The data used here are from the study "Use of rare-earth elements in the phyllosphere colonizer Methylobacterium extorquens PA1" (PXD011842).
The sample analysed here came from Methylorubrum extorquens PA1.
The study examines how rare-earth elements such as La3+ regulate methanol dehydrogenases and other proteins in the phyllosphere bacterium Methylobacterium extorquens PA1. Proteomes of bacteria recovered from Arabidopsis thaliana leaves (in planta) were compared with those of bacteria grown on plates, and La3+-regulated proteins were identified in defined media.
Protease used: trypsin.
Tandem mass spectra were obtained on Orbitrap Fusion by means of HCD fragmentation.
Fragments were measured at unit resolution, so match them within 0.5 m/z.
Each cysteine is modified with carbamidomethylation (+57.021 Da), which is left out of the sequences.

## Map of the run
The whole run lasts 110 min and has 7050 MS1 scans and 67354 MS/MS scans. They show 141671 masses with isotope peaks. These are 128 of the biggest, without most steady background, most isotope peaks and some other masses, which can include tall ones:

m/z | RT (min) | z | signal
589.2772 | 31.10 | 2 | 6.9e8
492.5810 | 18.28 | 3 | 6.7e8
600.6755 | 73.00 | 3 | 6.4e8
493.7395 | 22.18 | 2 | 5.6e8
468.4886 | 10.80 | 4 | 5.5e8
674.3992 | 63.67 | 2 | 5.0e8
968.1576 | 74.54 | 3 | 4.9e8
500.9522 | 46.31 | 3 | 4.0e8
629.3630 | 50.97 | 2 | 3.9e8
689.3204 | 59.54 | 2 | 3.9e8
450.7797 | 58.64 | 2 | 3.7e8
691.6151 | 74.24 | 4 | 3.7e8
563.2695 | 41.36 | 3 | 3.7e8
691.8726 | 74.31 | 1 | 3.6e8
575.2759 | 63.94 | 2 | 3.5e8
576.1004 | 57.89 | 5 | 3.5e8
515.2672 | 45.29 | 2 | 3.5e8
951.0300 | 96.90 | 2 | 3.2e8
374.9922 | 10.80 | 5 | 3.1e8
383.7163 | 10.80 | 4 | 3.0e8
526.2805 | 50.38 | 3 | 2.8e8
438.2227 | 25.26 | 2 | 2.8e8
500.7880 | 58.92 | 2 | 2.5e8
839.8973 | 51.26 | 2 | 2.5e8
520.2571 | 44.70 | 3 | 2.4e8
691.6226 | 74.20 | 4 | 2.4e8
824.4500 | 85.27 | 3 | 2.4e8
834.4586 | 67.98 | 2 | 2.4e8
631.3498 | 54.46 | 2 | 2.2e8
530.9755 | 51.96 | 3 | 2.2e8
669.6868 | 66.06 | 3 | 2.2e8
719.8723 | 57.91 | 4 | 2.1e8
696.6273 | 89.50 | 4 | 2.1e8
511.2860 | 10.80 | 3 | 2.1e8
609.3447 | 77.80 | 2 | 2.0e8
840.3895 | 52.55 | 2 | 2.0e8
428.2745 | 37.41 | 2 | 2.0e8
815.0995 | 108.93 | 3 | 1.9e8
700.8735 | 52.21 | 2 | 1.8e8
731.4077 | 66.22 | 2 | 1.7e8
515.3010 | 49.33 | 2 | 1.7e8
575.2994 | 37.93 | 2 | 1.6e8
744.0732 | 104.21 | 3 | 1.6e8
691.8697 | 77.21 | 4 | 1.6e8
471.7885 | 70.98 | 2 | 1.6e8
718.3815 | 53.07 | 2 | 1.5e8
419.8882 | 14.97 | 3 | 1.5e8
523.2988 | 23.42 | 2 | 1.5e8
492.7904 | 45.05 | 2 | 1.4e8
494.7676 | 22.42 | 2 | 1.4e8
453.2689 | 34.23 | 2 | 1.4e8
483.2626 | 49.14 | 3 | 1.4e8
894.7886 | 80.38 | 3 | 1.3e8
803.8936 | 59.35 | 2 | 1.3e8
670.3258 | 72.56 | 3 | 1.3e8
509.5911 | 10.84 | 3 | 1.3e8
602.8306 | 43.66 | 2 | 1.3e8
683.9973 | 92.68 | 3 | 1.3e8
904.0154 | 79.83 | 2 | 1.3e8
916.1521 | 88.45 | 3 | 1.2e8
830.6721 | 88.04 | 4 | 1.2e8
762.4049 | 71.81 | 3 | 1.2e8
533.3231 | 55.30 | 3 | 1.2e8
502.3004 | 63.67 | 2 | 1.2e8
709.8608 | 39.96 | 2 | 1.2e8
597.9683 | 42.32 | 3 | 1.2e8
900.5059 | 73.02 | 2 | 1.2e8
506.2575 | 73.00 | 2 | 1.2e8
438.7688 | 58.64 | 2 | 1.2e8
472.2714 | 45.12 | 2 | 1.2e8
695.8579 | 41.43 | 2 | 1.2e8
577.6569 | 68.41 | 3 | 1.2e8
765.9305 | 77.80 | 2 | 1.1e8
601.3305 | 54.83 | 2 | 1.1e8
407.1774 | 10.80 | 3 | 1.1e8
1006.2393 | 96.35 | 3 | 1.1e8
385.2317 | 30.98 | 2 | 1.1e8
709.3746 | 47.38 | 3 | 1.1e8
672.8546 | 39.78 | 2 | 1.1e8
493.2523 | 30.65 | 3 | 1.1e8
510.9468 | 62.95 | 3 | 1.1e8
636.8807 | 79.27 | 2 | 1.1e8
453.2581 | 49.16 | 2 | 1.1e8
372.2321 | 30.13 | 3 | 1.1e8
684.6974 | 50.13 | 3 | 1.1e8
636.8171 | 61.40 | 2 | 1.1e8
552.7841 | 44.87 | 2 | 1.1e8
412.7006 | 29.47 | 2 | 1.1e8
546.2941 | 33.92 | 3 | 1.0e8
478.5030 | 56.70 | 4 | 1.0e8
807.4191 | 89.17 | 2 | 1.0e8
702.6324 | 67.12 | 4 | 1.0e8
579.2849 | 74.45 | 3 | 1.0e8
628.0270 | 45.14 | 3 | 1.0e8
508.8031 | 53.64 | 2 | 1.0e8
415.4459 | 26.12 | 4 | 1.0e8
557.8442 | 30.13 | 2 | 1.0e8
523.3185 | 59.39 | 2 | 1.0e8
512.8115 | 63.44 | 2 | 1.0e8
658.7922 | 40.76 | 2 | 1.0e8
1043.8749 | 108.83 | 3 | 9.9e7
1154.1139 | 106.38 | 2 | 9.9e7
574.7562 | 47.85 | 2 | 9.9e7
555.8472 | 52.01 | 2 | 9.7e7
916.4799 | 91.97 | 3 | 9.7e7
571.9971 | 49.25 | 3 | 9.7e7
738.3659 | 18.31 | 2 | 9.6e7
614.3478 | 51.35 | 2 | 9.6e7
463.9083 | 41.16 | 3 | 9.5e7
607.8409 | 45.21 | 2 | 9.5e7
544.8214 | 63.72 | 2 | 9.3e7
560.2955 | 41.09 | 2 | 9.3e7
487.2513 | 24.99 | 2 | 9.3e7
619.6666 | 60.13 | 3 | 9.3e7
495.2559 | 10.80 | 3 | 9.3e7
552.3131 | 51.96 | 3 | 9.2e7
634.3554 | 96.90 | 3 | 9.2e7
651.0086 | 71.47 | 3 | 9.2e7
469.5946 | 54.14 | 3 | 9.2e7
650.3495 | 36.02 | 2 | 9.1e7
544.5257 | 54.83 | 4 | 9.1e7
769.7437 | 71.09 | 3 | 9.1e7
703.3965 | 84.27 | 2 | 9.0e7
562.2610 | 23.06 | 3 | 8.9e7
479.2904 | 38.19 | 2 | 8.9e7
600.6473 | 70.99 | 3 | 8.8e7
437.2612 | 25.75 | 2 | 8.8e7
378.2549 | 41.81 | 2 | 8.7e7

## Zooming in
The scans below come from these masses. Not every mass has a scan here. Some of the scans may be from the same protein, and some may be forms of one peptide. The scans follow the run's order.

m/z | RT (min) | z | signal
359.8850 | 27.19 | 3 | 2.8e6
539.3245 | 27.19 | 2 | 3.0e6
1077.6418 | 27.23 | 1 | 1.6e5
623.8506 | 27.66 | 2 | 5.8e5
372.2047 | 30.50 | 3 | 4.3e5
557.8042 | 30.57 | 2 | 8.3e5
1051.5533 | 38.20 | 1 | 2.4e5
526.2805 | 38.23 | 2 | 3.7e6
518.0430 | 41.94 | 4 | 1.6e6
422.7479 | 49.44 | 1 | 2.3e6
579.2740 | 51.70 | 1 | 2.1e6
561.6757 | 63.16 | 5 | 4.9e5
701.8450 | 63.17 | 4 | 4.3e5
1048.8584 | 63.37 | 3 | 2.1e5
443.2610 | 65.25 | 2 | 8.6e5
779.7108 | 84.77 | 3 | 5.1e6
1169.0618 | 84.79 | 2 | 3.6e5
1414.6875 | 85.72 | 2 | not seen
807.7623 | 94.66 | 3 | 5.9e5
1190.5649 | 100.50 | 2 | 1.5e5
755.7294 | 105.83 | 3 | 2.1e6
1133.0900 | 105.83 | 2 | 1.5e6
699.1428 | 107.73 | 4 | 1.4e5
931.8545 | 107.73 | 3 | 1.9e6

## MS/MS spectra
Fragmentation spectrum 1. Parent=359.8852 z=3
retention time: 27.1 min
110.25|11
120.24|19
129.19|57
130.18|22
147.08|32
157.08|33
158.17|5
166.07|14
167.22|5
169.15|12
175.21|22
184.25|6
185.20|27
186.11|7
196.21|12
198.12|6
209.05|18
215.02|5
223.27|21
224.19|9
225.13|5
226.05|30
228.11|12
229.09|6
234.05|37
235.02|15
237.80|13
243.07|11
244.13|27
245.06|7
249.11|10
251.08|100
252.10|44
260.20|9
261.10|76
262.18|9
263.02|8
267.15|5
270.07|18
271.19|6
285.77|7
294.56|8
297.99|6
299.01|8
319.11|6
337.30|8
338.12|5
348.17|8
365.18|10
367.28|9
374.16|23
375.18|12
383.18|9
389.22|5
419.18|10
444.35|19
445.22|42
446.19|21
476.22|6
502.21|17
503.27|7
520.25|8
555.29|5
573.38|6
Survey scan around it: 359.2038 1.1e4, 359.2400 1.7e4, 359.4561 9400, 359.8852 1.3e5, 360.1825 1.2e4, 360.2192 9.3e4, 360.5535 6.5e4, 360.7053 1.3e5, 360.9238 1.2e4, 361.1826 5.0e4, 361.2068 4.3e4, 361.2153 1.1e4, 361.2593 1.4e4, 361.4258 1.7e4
Putative IDs:
* LHPATLAINK (99%)
Protein: Glucose-1-phosphate thymidylyltransferase (rfbA, A0AAX3WPQ6, Methylorubrum extorquens)
Assignments: y1 (147.08); y2-H2O (243.07); y2-NH3 (244.13); b2 (251.08); y2 (261.10); b3 (348.17); y3 (374.16); b4 (419.18); y4 (445.22); b5-H2O (502.21); b5-H2O iso1 (503.27); b5 (520.25)

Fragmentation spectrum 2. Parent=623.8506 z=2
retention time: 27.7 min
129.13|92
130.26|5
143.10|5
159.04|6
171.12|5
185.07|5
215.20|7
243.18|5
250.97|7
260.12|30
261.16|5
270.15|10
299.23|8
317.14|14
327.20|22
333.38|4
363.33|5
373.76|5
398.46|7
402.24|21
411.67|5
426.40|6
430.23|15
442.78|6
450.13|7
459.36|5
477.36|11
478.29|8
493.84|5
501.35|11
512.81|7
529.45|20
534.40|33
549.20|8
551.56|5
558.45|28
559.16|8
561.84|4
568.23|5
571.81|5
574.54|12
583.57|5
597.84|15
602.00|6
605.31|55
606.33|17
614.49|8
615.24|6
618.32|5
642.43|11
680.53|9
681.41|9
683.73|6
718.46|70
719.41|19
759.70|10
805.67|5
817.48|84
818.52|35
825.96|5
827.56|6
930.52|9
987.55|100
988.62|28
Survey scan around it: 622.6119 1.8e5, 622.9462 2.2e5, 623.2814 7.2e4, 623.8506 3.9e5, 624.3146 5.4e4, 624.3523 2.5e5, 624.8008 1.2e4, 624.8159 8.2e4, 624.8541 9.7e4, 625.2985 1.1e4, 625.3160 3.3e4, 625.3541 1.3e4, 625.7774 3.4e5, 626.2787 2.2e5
Putative IDs:
* MKGIVLAGGSGTR (99%)
Protein: Glucose-1-phosphate thymidylyltransferase (rfbA, A0AAX3WPQ6, Methylorubrum extorquens)
Assignments: b2-NH3 (243.18); b2 (260.12); b3-H2O (299.23); b3 (317.14); a4 or y4-H2O (402.24); b4 (430.23); y5 (477.36); a5 (501.35); b5 (529.45); y6 (534.40); y12^2+ (558.45); y7 (605.31); y7 iso1 (606.33); b6 (642.43); y8 (718.46); y8 iso1 (719.41); y9 (817.48); y9 iso1 (818.52); b9 (827.56); y10 (930.52); y11 (987.55); y11 iso1 (988.62)

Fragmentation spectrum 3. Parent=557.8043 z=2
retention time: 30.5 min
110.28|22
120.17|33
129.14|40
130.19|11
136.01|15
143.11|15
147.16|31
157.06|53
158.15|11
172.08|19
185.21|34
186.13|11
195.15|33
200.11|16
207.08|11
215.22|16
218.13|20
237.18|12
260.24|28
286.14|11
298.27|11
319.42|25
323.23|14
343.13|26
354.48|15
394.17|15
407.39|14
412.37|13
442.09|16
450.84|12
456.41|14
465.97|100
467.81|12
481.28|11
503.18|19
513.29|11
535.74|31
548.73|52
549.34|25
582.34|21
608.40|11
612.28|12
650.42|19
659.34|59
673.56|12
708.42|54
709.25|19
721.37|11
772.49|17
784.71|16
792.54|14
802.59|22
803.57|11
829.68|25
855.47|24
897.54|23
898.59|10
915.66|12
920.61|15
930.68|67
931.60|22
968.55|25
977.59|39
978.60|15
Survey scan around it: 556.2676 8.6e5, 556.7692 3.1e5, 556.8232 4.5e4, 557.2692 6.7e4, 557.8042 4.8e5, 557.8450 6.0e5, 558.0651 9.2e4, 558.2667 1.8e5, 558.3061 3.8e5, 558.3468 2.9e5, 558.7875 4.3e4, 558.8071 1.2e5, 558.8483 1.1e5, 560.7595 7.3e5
Putative IDs:
* HGGAATAAAFLK (99%)
Protein: Probable cytosol aminopeptidase (pepA, A9VXD6, Methylorubrum extorquens)
Assignments: imm(F) (120.17); y1-H2O (129.14); y1 (147.16); b2 (195.15); y2 (260.24); b4 (323.23); b5 (394.17); y3 (407.39); parent-H2O^2+ (548.73); y5 (549.34); b9 (708.42); b9 iso1 (709.25); y7 (721.37); y8 (792.54); b10 (855.47); y10 (920.61); b11 (968.55); y11 (977.59); y11 iso1 (978.60)

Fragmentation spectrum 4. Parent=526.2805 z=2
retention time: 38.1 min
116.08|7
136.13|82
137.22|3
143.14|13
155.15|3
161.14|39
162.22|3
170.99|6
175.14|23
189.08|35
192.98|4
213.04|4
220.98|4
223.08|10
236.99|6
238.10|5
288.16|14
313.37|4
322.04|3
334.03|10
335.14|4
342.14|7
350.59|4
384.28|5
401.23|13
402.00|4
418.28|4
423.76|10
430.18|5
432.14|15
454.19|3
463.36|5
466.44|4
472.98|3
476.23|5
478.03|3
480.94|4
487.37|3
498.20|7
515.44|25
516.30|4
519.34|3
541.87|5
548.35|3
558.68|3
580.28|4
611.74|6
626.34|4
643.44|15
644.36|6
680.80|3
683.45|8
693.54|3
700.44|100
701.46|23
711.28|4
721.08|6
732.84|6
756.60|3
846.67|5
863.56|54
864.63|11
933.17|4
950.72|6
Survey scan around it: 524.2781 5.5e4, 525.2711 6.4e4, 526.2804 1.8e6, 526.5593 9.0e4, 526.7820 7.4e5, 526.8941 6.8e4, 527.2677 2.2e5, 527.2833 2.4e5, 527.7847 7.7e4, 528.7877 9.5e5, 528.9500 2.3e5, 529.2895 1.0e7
Putative IDs:
* TSYGQNLLR (99%)
Protein: Glucose-1-phosphate thymidylyltransferase (rfbA, A0AAX3WPQ6, Methylorubrum extorquens)
Assignments: imm(Y) (136.13); a2 (161.14); b2-H2O (170.99); y1 (175.14); b2 (189.08); y2 (288.16); b3-H2O (334.03); y3-NH3 (384.28); y3 (401.23); y7^2+ (432.14); y4 (515.44); y4 iso1 (516.30); b5-H2O (519.34); y5-NH3 (626.34); y5 (643.44); y5 iso1 (644.36); y6-NH3 (683.45); y6 (700.44); y6 iso1 (701.46); y7 (863.56); y7 iso1 (864.63)

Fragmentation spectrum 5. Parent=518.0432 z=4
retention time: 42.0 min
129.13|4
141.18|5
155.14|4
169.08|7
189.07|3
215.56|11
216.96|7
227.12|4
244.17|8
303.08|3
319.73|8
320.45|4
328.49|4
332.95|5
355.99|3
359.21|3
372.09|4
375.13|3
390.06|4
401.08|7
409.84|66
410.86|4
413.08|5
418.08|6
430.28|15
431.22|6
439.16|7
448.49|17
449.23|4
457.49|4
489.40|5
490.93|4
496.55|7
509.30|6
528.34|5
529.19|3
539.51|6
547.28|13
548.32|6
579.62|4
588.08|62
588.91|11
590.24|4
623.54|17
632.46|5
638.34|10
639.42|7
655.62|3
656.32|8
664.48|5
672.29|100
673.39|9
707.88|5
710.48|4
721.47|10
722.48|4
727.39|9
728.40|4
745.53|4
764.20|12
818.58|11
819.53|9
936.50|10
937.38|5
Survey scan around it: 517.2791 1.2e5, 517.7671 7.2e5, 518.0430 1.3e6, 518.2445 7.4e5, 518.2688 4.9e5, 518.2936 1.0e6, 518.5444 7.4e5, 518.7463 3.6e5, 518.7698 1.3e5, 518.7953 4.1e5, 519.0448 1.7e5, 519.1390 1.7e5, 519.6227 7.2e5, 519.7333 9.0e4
Putative IDs: no reliable match

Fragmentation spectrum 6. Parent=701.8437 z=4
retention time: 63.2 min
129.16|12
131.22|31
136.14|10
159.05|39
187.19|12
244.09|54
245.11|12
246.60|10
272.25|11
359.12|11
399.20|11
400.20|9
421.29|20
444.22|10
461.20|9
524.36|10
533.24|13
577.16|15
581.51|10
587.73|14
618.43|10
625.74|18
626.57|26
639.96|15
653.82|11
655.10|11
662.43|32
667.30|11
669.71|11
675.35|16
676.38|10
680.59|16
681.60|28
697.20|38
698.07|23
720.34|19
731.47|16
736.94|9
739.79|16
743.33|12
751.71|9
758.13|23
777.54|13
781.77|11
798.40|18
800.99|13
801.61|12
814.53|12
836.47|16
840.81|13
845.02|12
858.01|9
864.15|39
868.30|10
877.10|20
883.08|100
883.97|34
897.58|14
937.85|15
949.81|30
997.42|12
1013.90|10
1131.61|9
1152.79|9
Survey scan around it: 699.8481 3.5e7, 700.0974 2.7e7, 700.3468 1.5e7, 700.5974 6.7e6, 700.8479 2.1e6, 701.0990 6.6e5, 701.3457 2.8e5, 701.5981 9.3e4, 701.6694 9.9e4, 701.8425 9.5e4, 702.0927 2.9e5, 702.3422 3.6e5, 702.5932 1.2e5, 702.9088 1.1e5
Putative IDs:
* SAGGMEDMKGDMGGSAAVVGTLHALASRK (99%)
Protein: Probable cytosol aminopeptidase (pepA, A9VXD6, Methylorubrum extorquens)
Assignments: y1-H2O (129.16); a2 (131.22); b2 (159.05); y4-NH3 (444.22); y4 (461.20); b6 (533.24); y12^2+ (626.57); b17^2+ (777.54); y17^2+ (798.40); y25^3+ (845.02); y27^3+ (883.08); y20^2+ (949.81); y21^2+ (1013.90); y11 (1152.79)

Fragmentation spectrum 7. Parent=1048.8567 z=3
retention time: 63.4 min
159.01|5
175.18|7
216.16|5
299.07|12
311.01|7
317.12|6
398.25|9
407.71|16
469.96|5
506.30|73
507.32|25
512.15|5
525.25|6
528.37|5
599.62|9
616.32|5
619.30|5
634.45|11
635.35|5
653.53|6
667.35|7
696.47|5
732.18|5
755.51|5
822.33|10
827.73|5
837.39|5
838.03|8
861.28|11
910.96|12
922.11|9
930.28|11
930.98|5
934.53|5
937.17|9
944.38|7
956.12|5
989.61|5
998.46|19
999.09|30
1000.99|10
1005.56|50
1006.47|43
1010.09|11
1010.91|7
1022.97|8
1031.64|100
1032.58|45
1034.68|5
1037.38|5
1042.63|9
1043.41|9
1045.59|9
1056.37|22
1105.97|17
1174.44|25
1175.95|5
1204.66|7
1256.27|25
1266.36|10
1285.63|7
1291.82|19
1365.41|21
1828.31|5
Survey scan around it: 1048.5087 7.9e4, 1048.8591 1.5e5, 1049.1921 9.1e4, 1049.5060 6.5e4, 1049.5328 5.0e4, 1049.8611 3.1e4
Putative IDs: none found

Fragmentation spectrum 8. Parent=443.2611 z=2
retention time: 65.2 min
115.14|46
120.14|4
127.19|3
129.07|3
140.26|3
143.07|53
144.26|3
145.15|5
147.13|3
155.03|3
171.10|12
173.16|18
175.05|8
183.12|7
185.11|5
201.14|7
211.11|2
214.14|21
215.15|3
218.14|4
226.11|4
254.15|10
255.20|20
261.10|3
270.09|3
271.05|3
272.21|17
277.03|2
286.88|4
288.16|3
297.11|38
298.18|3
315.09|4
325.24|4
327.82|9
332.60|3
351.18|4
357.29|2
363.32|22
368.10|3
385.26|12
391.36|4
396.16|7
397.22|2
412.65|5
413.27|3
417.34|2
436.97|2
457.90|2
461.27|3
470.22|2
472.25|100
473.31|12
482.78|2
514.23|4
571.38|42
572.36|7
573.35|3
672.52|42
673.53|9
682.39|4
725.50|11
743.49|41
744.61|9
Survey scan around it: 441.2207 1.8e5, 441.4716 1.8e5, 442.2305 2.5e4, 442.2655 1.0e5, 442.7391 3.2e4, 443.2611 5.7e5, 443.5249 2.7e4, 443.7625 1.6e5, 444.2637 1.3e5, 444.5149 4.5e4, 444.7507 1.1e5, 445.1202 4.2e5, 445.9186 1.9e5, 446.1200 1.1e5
Putative IDs: no reliable match

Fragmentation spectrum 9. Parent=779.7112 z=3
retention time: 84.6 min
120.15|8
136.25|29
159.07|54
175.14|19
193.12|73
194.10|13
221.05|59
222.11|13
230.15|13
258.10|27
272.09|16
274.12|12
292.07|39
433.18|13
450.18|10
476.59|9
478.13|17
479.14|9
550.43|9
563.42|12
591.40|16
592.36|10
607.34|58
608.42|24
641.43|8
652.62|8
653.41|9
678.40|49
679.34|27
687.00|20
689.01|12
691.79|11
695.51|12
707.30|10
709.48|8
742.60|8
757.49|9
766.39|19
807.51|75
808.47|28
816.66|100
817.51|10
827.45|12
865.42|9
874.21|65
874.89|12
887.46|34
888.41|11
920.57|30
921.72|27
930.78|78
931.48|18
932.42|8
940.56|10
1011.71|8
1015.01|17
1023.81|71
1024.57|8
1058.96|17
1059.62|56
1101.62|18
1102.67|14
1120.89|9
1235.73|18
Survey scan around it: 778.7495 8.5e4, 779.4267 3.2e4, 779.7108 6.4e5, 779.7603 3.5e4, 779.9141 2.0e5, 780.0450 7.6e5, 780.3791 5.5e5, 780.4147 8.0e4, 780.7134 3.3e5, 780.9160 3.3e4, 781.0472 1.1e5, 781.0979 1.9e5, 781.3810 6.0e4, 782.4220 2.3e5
Putative IDs:
* GYAWLDTGTHDSLLEAGEFVR (99%)
Protein: Glucose-1-phosphate thymidylyltransferase (rfbA, A0AAX3WPQ6, Methylorubrum extorquens)
Assignments: imm(F) (120.15); imm(Y) (136.25); imm(W) (159.07); y1 (175.14); a2 (193.12); b2 (221.05); y2 or b3-H2O (274.12); b3 (292.07); b4 (478.13); y4 (550.43); b5 (591.40); y5 (607.34); y5 iso1 (608.42); y6 (678.40); y6 iso1 (679.34); y12^2+ (687.00); b13^2+ (709.48); y7 (807.51); y7 iso1 (808.47); y15^2+ (816.66); y16^2+ (874.21); y8 (920.57); y17^2+ (930.78); y18^2+ (1023.81); y19^2+ (1058.96); y11 (1235.73)

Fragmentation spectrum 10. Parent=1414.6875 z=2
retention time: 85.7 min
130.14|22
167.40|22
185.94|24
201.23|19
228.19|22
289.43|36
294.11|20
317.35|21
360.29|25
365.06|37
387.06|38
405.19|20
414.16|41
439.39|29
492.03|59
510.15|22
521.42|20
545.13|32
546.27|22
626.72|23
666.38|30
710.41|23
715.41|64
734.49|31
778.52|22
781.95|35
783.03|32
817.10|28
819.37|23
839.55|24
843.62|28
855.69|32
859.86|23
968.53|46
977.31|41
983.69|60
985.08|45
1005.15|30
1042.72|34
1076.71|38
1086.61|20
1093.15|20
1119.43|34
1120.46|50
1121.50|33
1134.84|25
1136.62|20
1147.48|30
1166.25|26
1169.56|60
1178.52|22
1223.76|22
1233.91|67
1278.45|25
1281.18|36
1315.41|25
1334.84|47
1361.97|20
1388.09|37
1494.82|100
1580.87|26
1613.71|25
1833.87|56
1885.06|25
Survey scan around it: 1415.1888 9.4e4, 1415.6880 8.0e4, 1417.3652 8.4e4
Putative IDs:
* YVNDVPWAHLDIAGVGMSSTPSEINR (90%)
Protein: Probable cytosol aminopeptidase (pepA, A9VXD6, Methylorubrum extorquens)
Assignments: y2 (289.43); b3-NH3 (360.29); b4 (492.03); y6 (715.41); y21^2+ (1119.43); y22^2+ (1169.56); y11 or b10-NH3 (1178.52); y13 (1334.84); b13 (1494.82)

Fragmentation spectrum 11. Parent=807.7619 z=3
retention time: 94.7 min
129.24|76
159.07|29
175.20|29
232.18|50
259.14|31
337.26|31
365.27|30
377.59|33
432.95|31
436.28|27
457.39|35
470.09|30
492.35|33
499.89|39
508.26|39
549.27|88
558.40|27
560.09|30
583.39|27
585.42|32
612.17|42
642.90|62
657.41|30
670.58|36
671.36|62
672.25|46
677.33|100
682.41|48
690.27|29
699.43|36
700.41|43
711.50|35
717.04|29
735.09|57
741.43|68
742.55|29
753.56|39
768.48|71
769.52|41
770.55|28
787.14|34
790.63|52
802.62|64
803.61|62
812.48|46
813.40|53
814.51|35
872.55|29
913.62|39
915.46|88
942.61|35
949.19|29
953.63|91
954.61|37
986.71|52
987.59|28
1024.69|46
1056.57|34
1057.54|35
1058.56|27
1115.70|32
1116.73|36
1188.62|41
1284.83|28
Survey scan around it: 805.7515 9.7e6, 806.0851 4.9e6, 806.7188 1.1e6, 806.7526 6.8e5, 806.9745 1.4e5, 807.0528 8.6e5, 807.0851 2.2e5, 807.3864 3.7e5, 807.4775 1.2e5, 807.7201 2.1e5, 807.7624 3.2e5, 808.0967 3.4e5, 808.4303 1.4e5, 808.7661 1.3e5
Putative IDs:
* RQGLQVACLEEIAYLQGFIGR (99%)
Protein: Glucose-1-phosphate thymidylyltransferase (rfbA, A0AAX3WPQ6, Methylorubrum extorquens)
Assignments: a1 (129.24); y1 (175.20); y2 (232.18); b8^2+ (457.39); y4 (492.35); y5 (549.27); b5 (583.39); b11^2+ (642.90); y6 (677.33); b6 (682.41); b12-H2O^2+ or y12-NH3^2+ (690.27); b12^2+ (699.43); b13^2+ (735.09); b7 (753.56); y7 (790.63); b8 (913.62); y8 (953.63); y8 iso1 (954.61); y9 (1024.69); b11 (1284.83)

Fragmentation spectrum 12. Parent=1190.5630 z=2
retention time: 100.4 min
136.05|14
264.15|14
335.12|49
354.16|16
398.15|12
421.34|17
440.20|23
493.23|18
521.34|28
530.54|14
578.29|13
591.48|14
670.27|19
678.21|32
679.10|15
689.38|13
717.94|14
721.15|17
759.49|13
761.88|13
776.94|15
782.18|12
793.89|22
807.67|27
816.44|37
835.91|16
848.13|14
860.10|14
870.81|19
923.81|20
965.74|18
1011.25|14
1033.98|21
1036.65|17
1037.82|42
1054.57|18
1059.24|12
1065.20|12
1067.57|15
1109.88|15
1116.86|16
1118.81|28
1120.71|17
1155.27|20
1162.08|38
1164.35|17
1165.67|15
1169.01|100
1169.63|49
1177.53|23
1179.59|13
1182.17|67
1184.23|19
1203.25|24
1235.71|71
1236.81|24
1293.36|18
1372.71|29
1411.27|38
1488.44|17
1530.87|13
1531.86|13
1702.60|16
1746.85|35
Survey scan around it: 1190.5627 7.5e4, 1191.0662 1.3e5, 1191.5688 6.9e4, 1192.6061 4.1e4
Relative to scan 9, the neutral mass is about 43.00 Da heavier. Shared peaks include scan 9's y6, y11, y15^2+ and y19^2+. Shifted by that mass: scan 9's b2 to 264.15, b3 to 335.12, b4 to 521.34.
Putative IDs:
* [+43.0058]-GYAWLDTGTHDSLLEAGEFVR (80%)
Protein: Glucose-1-phosphate thymidylyltransferase (rfbA, A0AAX3WPQ6, Methylorubrum extorquens), if the peptide is right
Assignments: imm(Y) (136.05); b2 (264.15); b3 (335.12); y3 (421.34); a4 (493.23); b4 (521.34); y6 (678.21); y6 iso1 (679.10); y7 or y15-H2O^2+ (807.67); y15^2+ (816.44); y19^2+ (1059.24); y10 (1120.71); y11 (1235.71); y11 iso1 (1236.81); y12 (1372.71); y14 (1530.87); y14 iso1 (1531.86); b15 (1702.60); y16 (1746.85)

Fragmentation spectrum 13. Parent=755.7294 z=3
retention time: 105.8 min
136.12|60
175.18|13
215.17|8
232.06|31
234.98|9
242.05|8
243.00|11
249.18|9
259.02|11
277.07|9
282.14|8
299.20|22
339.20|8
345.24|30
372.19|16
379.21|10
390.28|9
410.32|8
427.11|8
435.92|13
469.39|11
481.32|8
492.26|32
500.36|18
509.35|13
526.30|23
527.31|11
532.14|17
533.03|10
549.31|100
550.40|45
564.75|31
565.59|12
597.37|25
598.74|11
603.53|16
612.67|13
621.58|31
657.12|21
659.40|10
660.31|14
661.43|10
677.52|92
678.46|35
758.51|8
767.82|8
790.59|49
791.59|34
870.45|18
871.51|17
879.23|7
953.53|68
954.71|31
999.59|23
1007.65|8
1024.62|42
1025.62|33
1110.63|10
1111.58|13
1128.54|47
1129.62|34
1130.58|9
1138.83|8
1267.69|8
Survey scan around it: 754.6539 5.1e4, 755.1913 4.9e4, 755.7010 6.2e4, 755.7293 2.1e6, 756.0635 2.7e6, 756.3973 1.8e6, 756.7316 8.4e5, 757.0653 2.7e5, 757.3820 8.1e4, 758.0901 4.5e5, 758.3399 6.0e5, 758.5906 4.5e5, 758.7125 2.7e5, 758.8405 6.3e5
Compared with scan 11, this peptide measures about 156.10 Da lighter. The peaks in common include that scan's y1, y2, y4, y5, y6, y7, y8 and y9. Shifted by that mass, divided by the ion's charge: that scan's b5 to 427.11 (b4 here), b6 to 526.30 (b5 here), b7 to 597.37 (b6 here), b8^2+ to 379.21 (b7^2+ here), b11 to 1128.54 (b10 here).
Putative IDs:
* QGLQVACLEEIAYLQGFIGR (99%)
Protein: Glucose-1-phosphate thymidylyltransferase (rfbA, A0AAX3WPQ6, Methylorubrum extorquens)
Assignments: imm(Y) (136.12); y1 (175.18); y2-NH3 (215.17); y2 (232.06); b3-NH3 (282.14); b3 (299.20); y6^2+ (339.20); y3 (345.24); b7^2+ (379.21); b4 (427.11); b8^2+ (435.92); y4 (492.26); b9^2+ (500.36); b5-NH3 (509.35); b5 (526.30); b5 iso1 (527.31); y5 (549.31); y5 iso1 (550.40); b10^2+ (564.75); b6 (597.37); b11^2+ (621.58); b12^2+ (657.12); y6-H2O (659.40); y6-NH3 (660.31); y6 (677.52); y6 iso1 (678.46); y7 (790.59); b8 or y15^2+ (870.45); y8 (953.53); y8 iso1 (954.71); b9 (999.59); y9-NH3 (1007.65); y9 (1024.62); y9 iso1 (1025.62); b10 (1128.54); b10 iso1 (1129.62)

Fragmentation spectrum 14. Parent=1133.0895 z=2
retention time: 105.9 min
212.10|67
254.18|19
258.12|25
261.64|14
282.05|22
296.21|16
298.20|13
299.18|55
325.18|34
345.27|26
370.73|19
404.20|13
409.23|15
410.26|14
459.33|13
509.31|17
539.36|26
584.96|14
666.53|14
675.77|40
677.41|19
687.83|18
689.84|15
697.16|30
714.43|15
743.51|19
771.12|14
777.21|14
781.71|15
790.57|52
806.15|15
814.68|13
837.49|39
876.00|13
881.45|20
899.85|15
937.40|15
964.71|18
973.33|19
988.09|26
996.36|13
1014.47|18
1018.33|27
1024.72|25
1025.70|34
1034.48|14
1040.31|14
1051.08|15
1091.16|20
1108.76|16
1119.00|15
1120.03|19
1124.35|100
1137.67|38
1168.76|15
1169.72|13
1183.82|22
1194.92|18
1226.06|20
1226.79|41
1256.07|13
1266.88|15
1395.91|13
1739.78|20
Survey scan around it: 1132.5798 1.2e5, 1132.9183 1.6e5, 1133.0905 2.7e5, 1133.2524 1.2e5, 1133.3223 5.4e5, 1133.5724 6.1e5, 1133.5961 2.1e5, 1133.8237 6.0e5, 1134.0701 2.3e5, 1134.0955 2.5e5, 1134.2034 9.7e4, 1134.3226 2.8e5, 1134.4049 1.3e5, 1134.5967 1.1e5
The same neutral mass as scan 13, in a different charge state and at about the same time. Recurring here: scan 13's b3, y3, y6, y7 and y9.
Putative IDs:
* QGLQVACLEEIAYLQGFIGR (99%)
Protein: Glucose-1-phosphate thymidylyltransferase (rfbA, A0AAX3WPQ6, Methylorubrum extorquens)
Assignments: b3-NH3 (282.05); b3 (299.18); y3 (345.27); b4-H2O (409.23); b5-NH3 (509.31); y6 (677.41); y7 (790.57); y9 (1024.72); parent-H2O^2+ (1124.35); y10 (1137.67); y11 (1266.88); y12 (1395.91); y15 (1739.78)

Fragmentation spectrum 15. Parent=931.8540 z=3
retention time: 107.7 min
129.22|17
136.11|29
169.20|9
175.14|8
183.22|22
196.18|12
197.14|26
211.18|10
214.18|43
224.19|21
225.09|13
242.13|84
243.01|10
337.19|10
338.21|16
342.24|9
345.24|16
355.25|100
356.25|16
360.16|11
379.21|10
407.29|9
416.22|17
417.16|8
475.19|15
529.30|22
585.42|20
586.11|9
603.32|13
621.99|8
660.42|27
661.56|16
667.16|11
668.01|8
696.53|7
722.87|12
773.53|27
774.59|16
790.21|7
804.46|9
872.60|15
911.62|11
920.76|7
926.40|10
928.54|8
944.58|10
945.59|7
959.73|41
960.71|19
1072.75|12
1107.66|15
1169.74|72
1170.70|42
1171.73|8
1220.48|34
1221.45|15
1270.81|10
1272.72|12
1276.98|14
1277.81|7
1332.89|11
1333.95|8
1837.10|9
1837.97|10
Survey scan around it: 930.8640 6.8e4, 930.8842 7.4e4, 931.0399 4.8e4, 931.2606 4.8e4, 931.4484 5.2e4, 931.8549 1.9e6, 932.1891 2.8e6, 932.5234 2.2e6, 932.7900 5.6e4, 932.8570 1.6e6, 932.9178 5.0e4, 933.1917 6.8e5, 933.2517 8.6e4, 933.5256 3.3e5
Putative IDs:
* QLLPVYDKPMIYYPISVLMLAGIR (99%)
Protein: Glucose-1-phosphate thymidylyltransferase (rfbA, A0AAX3WPQ6, Methylorubrum extorquens)
Assignments: imm(Y) (136.11); y1 (175.14); a2 (214.18); b2-H2O (224.19); b2 (242.13); b3-H2O (337.19); b3-NH3 (338.21); y3 (345.24); b3 (355.25); b3 iso1 (356.25); y4 (416.22); y5 (529.30); y11^2+ (585.42); y6 (660.42); y12^2+ (667.16); b6-H2O (696.53); b12-NH3^2+ or b12-H2O^2+ (722.87); y7 (773.53); y7 iso1 (774.59); y8 (872.60); y9 (959.73); y9 iso1 (960.71); y10 (1072.75); y11 (1169.74); y11 iso1 (1170.70); y21^2+ (1220.48); y22^2+ (1276.98); y12 (1332.89); y12 iso1 (1333.95); y16 (1837.10); y16 iso1 (1837.97)

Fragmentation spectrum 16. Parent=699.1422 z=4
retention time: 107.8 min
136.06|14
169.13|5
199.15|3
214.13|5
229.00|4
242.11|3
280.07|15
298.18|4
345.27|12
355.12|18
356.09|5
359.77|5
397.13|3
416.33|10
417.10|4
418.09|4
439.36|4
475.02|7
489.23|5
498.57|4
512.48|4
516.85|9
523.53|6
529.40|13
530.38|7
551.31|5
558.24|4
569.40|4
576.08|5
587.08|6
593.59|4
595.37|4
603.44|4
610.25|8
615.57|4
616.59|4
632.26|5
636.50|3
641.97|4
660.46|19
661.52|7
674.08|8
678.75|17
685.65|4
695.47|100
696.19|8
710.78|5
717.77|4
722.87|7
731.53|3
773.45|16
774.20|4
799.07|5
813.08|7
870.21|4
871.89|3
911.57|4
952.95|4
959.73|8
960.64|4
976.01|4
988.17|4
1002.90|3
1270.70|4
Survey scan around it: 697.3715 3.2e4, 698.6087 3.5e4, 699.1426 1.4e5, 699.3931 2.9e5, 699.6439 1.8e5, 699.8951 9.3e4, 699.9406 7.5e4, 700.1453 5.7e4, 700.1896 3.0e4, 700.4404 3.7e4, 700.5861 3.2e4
Same neutral mass as scan 15, at another charge and at about the same time. Shared peaks include scan 15's b2, b3, y3, y4, y5, y6, y7 and y9.
Putative IDs:
* QLLPVYDKPMIYYPISVLMLAGIR (99%)
Protein: Glucose-1-phosphate thymidylyltransferase (rfbA, A0AAX3WPQ6, Methylorubrum extorquens)
Assignments: imm(Y) (136.06); a2 (214.13); b2 (242.11); y3 (345.27); b3 (355.12); b3 iso1 (356.09); y4 (416.33); y5 (529.40); b5 (551.31); y6 (660.46); y6 iso1 (661.52); b12^2+ (731.53); y7 (773.45); b13^2+ (813.08); y9 (959.73); y9 iso1 (960.64)

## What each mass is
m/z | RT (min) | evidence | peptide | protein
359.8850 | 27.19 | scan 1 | LHPATLAINK | rfbA
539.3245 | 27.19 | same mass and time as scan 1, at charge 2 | LHPATLAINK | rfbA
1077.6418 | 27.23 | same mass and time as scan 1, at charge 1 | LHPATLAINK | rfbA
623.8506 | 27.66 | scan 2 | MKGIVLAGGSGTR | rfbA
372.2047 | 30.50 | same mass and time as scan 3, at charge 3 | HGGAATAAAFLK | pepA
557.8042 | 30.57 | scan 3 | HGGAATAAAFLK | pepA
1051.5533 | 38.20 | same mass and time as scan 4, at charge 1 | TSYGQNLLR | rfbA
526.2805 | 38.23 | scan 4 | TSYGQNLLR | rfbA
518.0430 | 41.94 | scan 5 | unknown | -
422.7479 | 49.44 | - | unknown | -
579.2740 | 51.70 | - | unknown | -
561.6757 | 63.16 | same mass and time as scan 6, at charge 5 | SAGGMEDMKGDMGGSAAVVGTLHALASRK | pepA
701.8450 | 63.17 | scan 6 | SAGGMEDMKGDMGGSAAVVGTLHALASRK | pepA
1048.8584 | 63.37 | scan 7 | unknown | -
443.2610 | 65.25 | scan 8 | unknown | -
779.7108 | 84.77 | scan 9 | GYAWLDTGTHDSLLEAGEFVR | rfbA
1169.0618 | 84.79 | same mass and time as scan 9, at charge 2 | GYAWLDTGTHDSLLEAGEFVR | rfbA
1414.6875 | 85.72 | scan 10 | YVNDVPWAHLDIAGVGMSSTPSEINR | pepA
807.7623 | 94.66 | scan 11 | RQGLQVACLEEIAYLQGFIGR | rfbA
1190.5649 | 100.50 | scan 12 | [+43.0058]-GYAWLDTGTHDSLLEAGEFVR (uncertain) | rfbA, if the peptide is right
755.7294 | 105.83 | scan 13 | QGLQVACLEEIAYLQGFIGR | rfbA
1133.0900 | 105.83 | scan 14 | QGLQVACLEEIAYLQGFIGR | rfbA
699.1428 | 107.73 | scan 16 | QLLPVYDKPMIYYPISVLMLAGIR | rfbA
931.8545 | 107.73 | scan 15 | QLLPVYDKPMIYYPISVLMLAGIR | rfbA

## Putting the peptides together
- Scans 1, 2, 4, 9, 11, 13, 14, 15 and 16: 7 peptides of Glucose-1-phosphate thymidylyltransferase (rfbA, A0AAX3WPQ6, Methylorubrum extorquens). These scans cover residues 1-47, 218-238, 243-263 and 276-284 of its 296 residues. Scan 12 may belong here too.
- Scans 3, 6 and 10: 3 peptides of Probable cytosol aminopeptidase (pepA, A9VXD6, Methylorubrum extorquens). These scans cover residues 276-304, 438-449 and 451-476 of its 497 residues.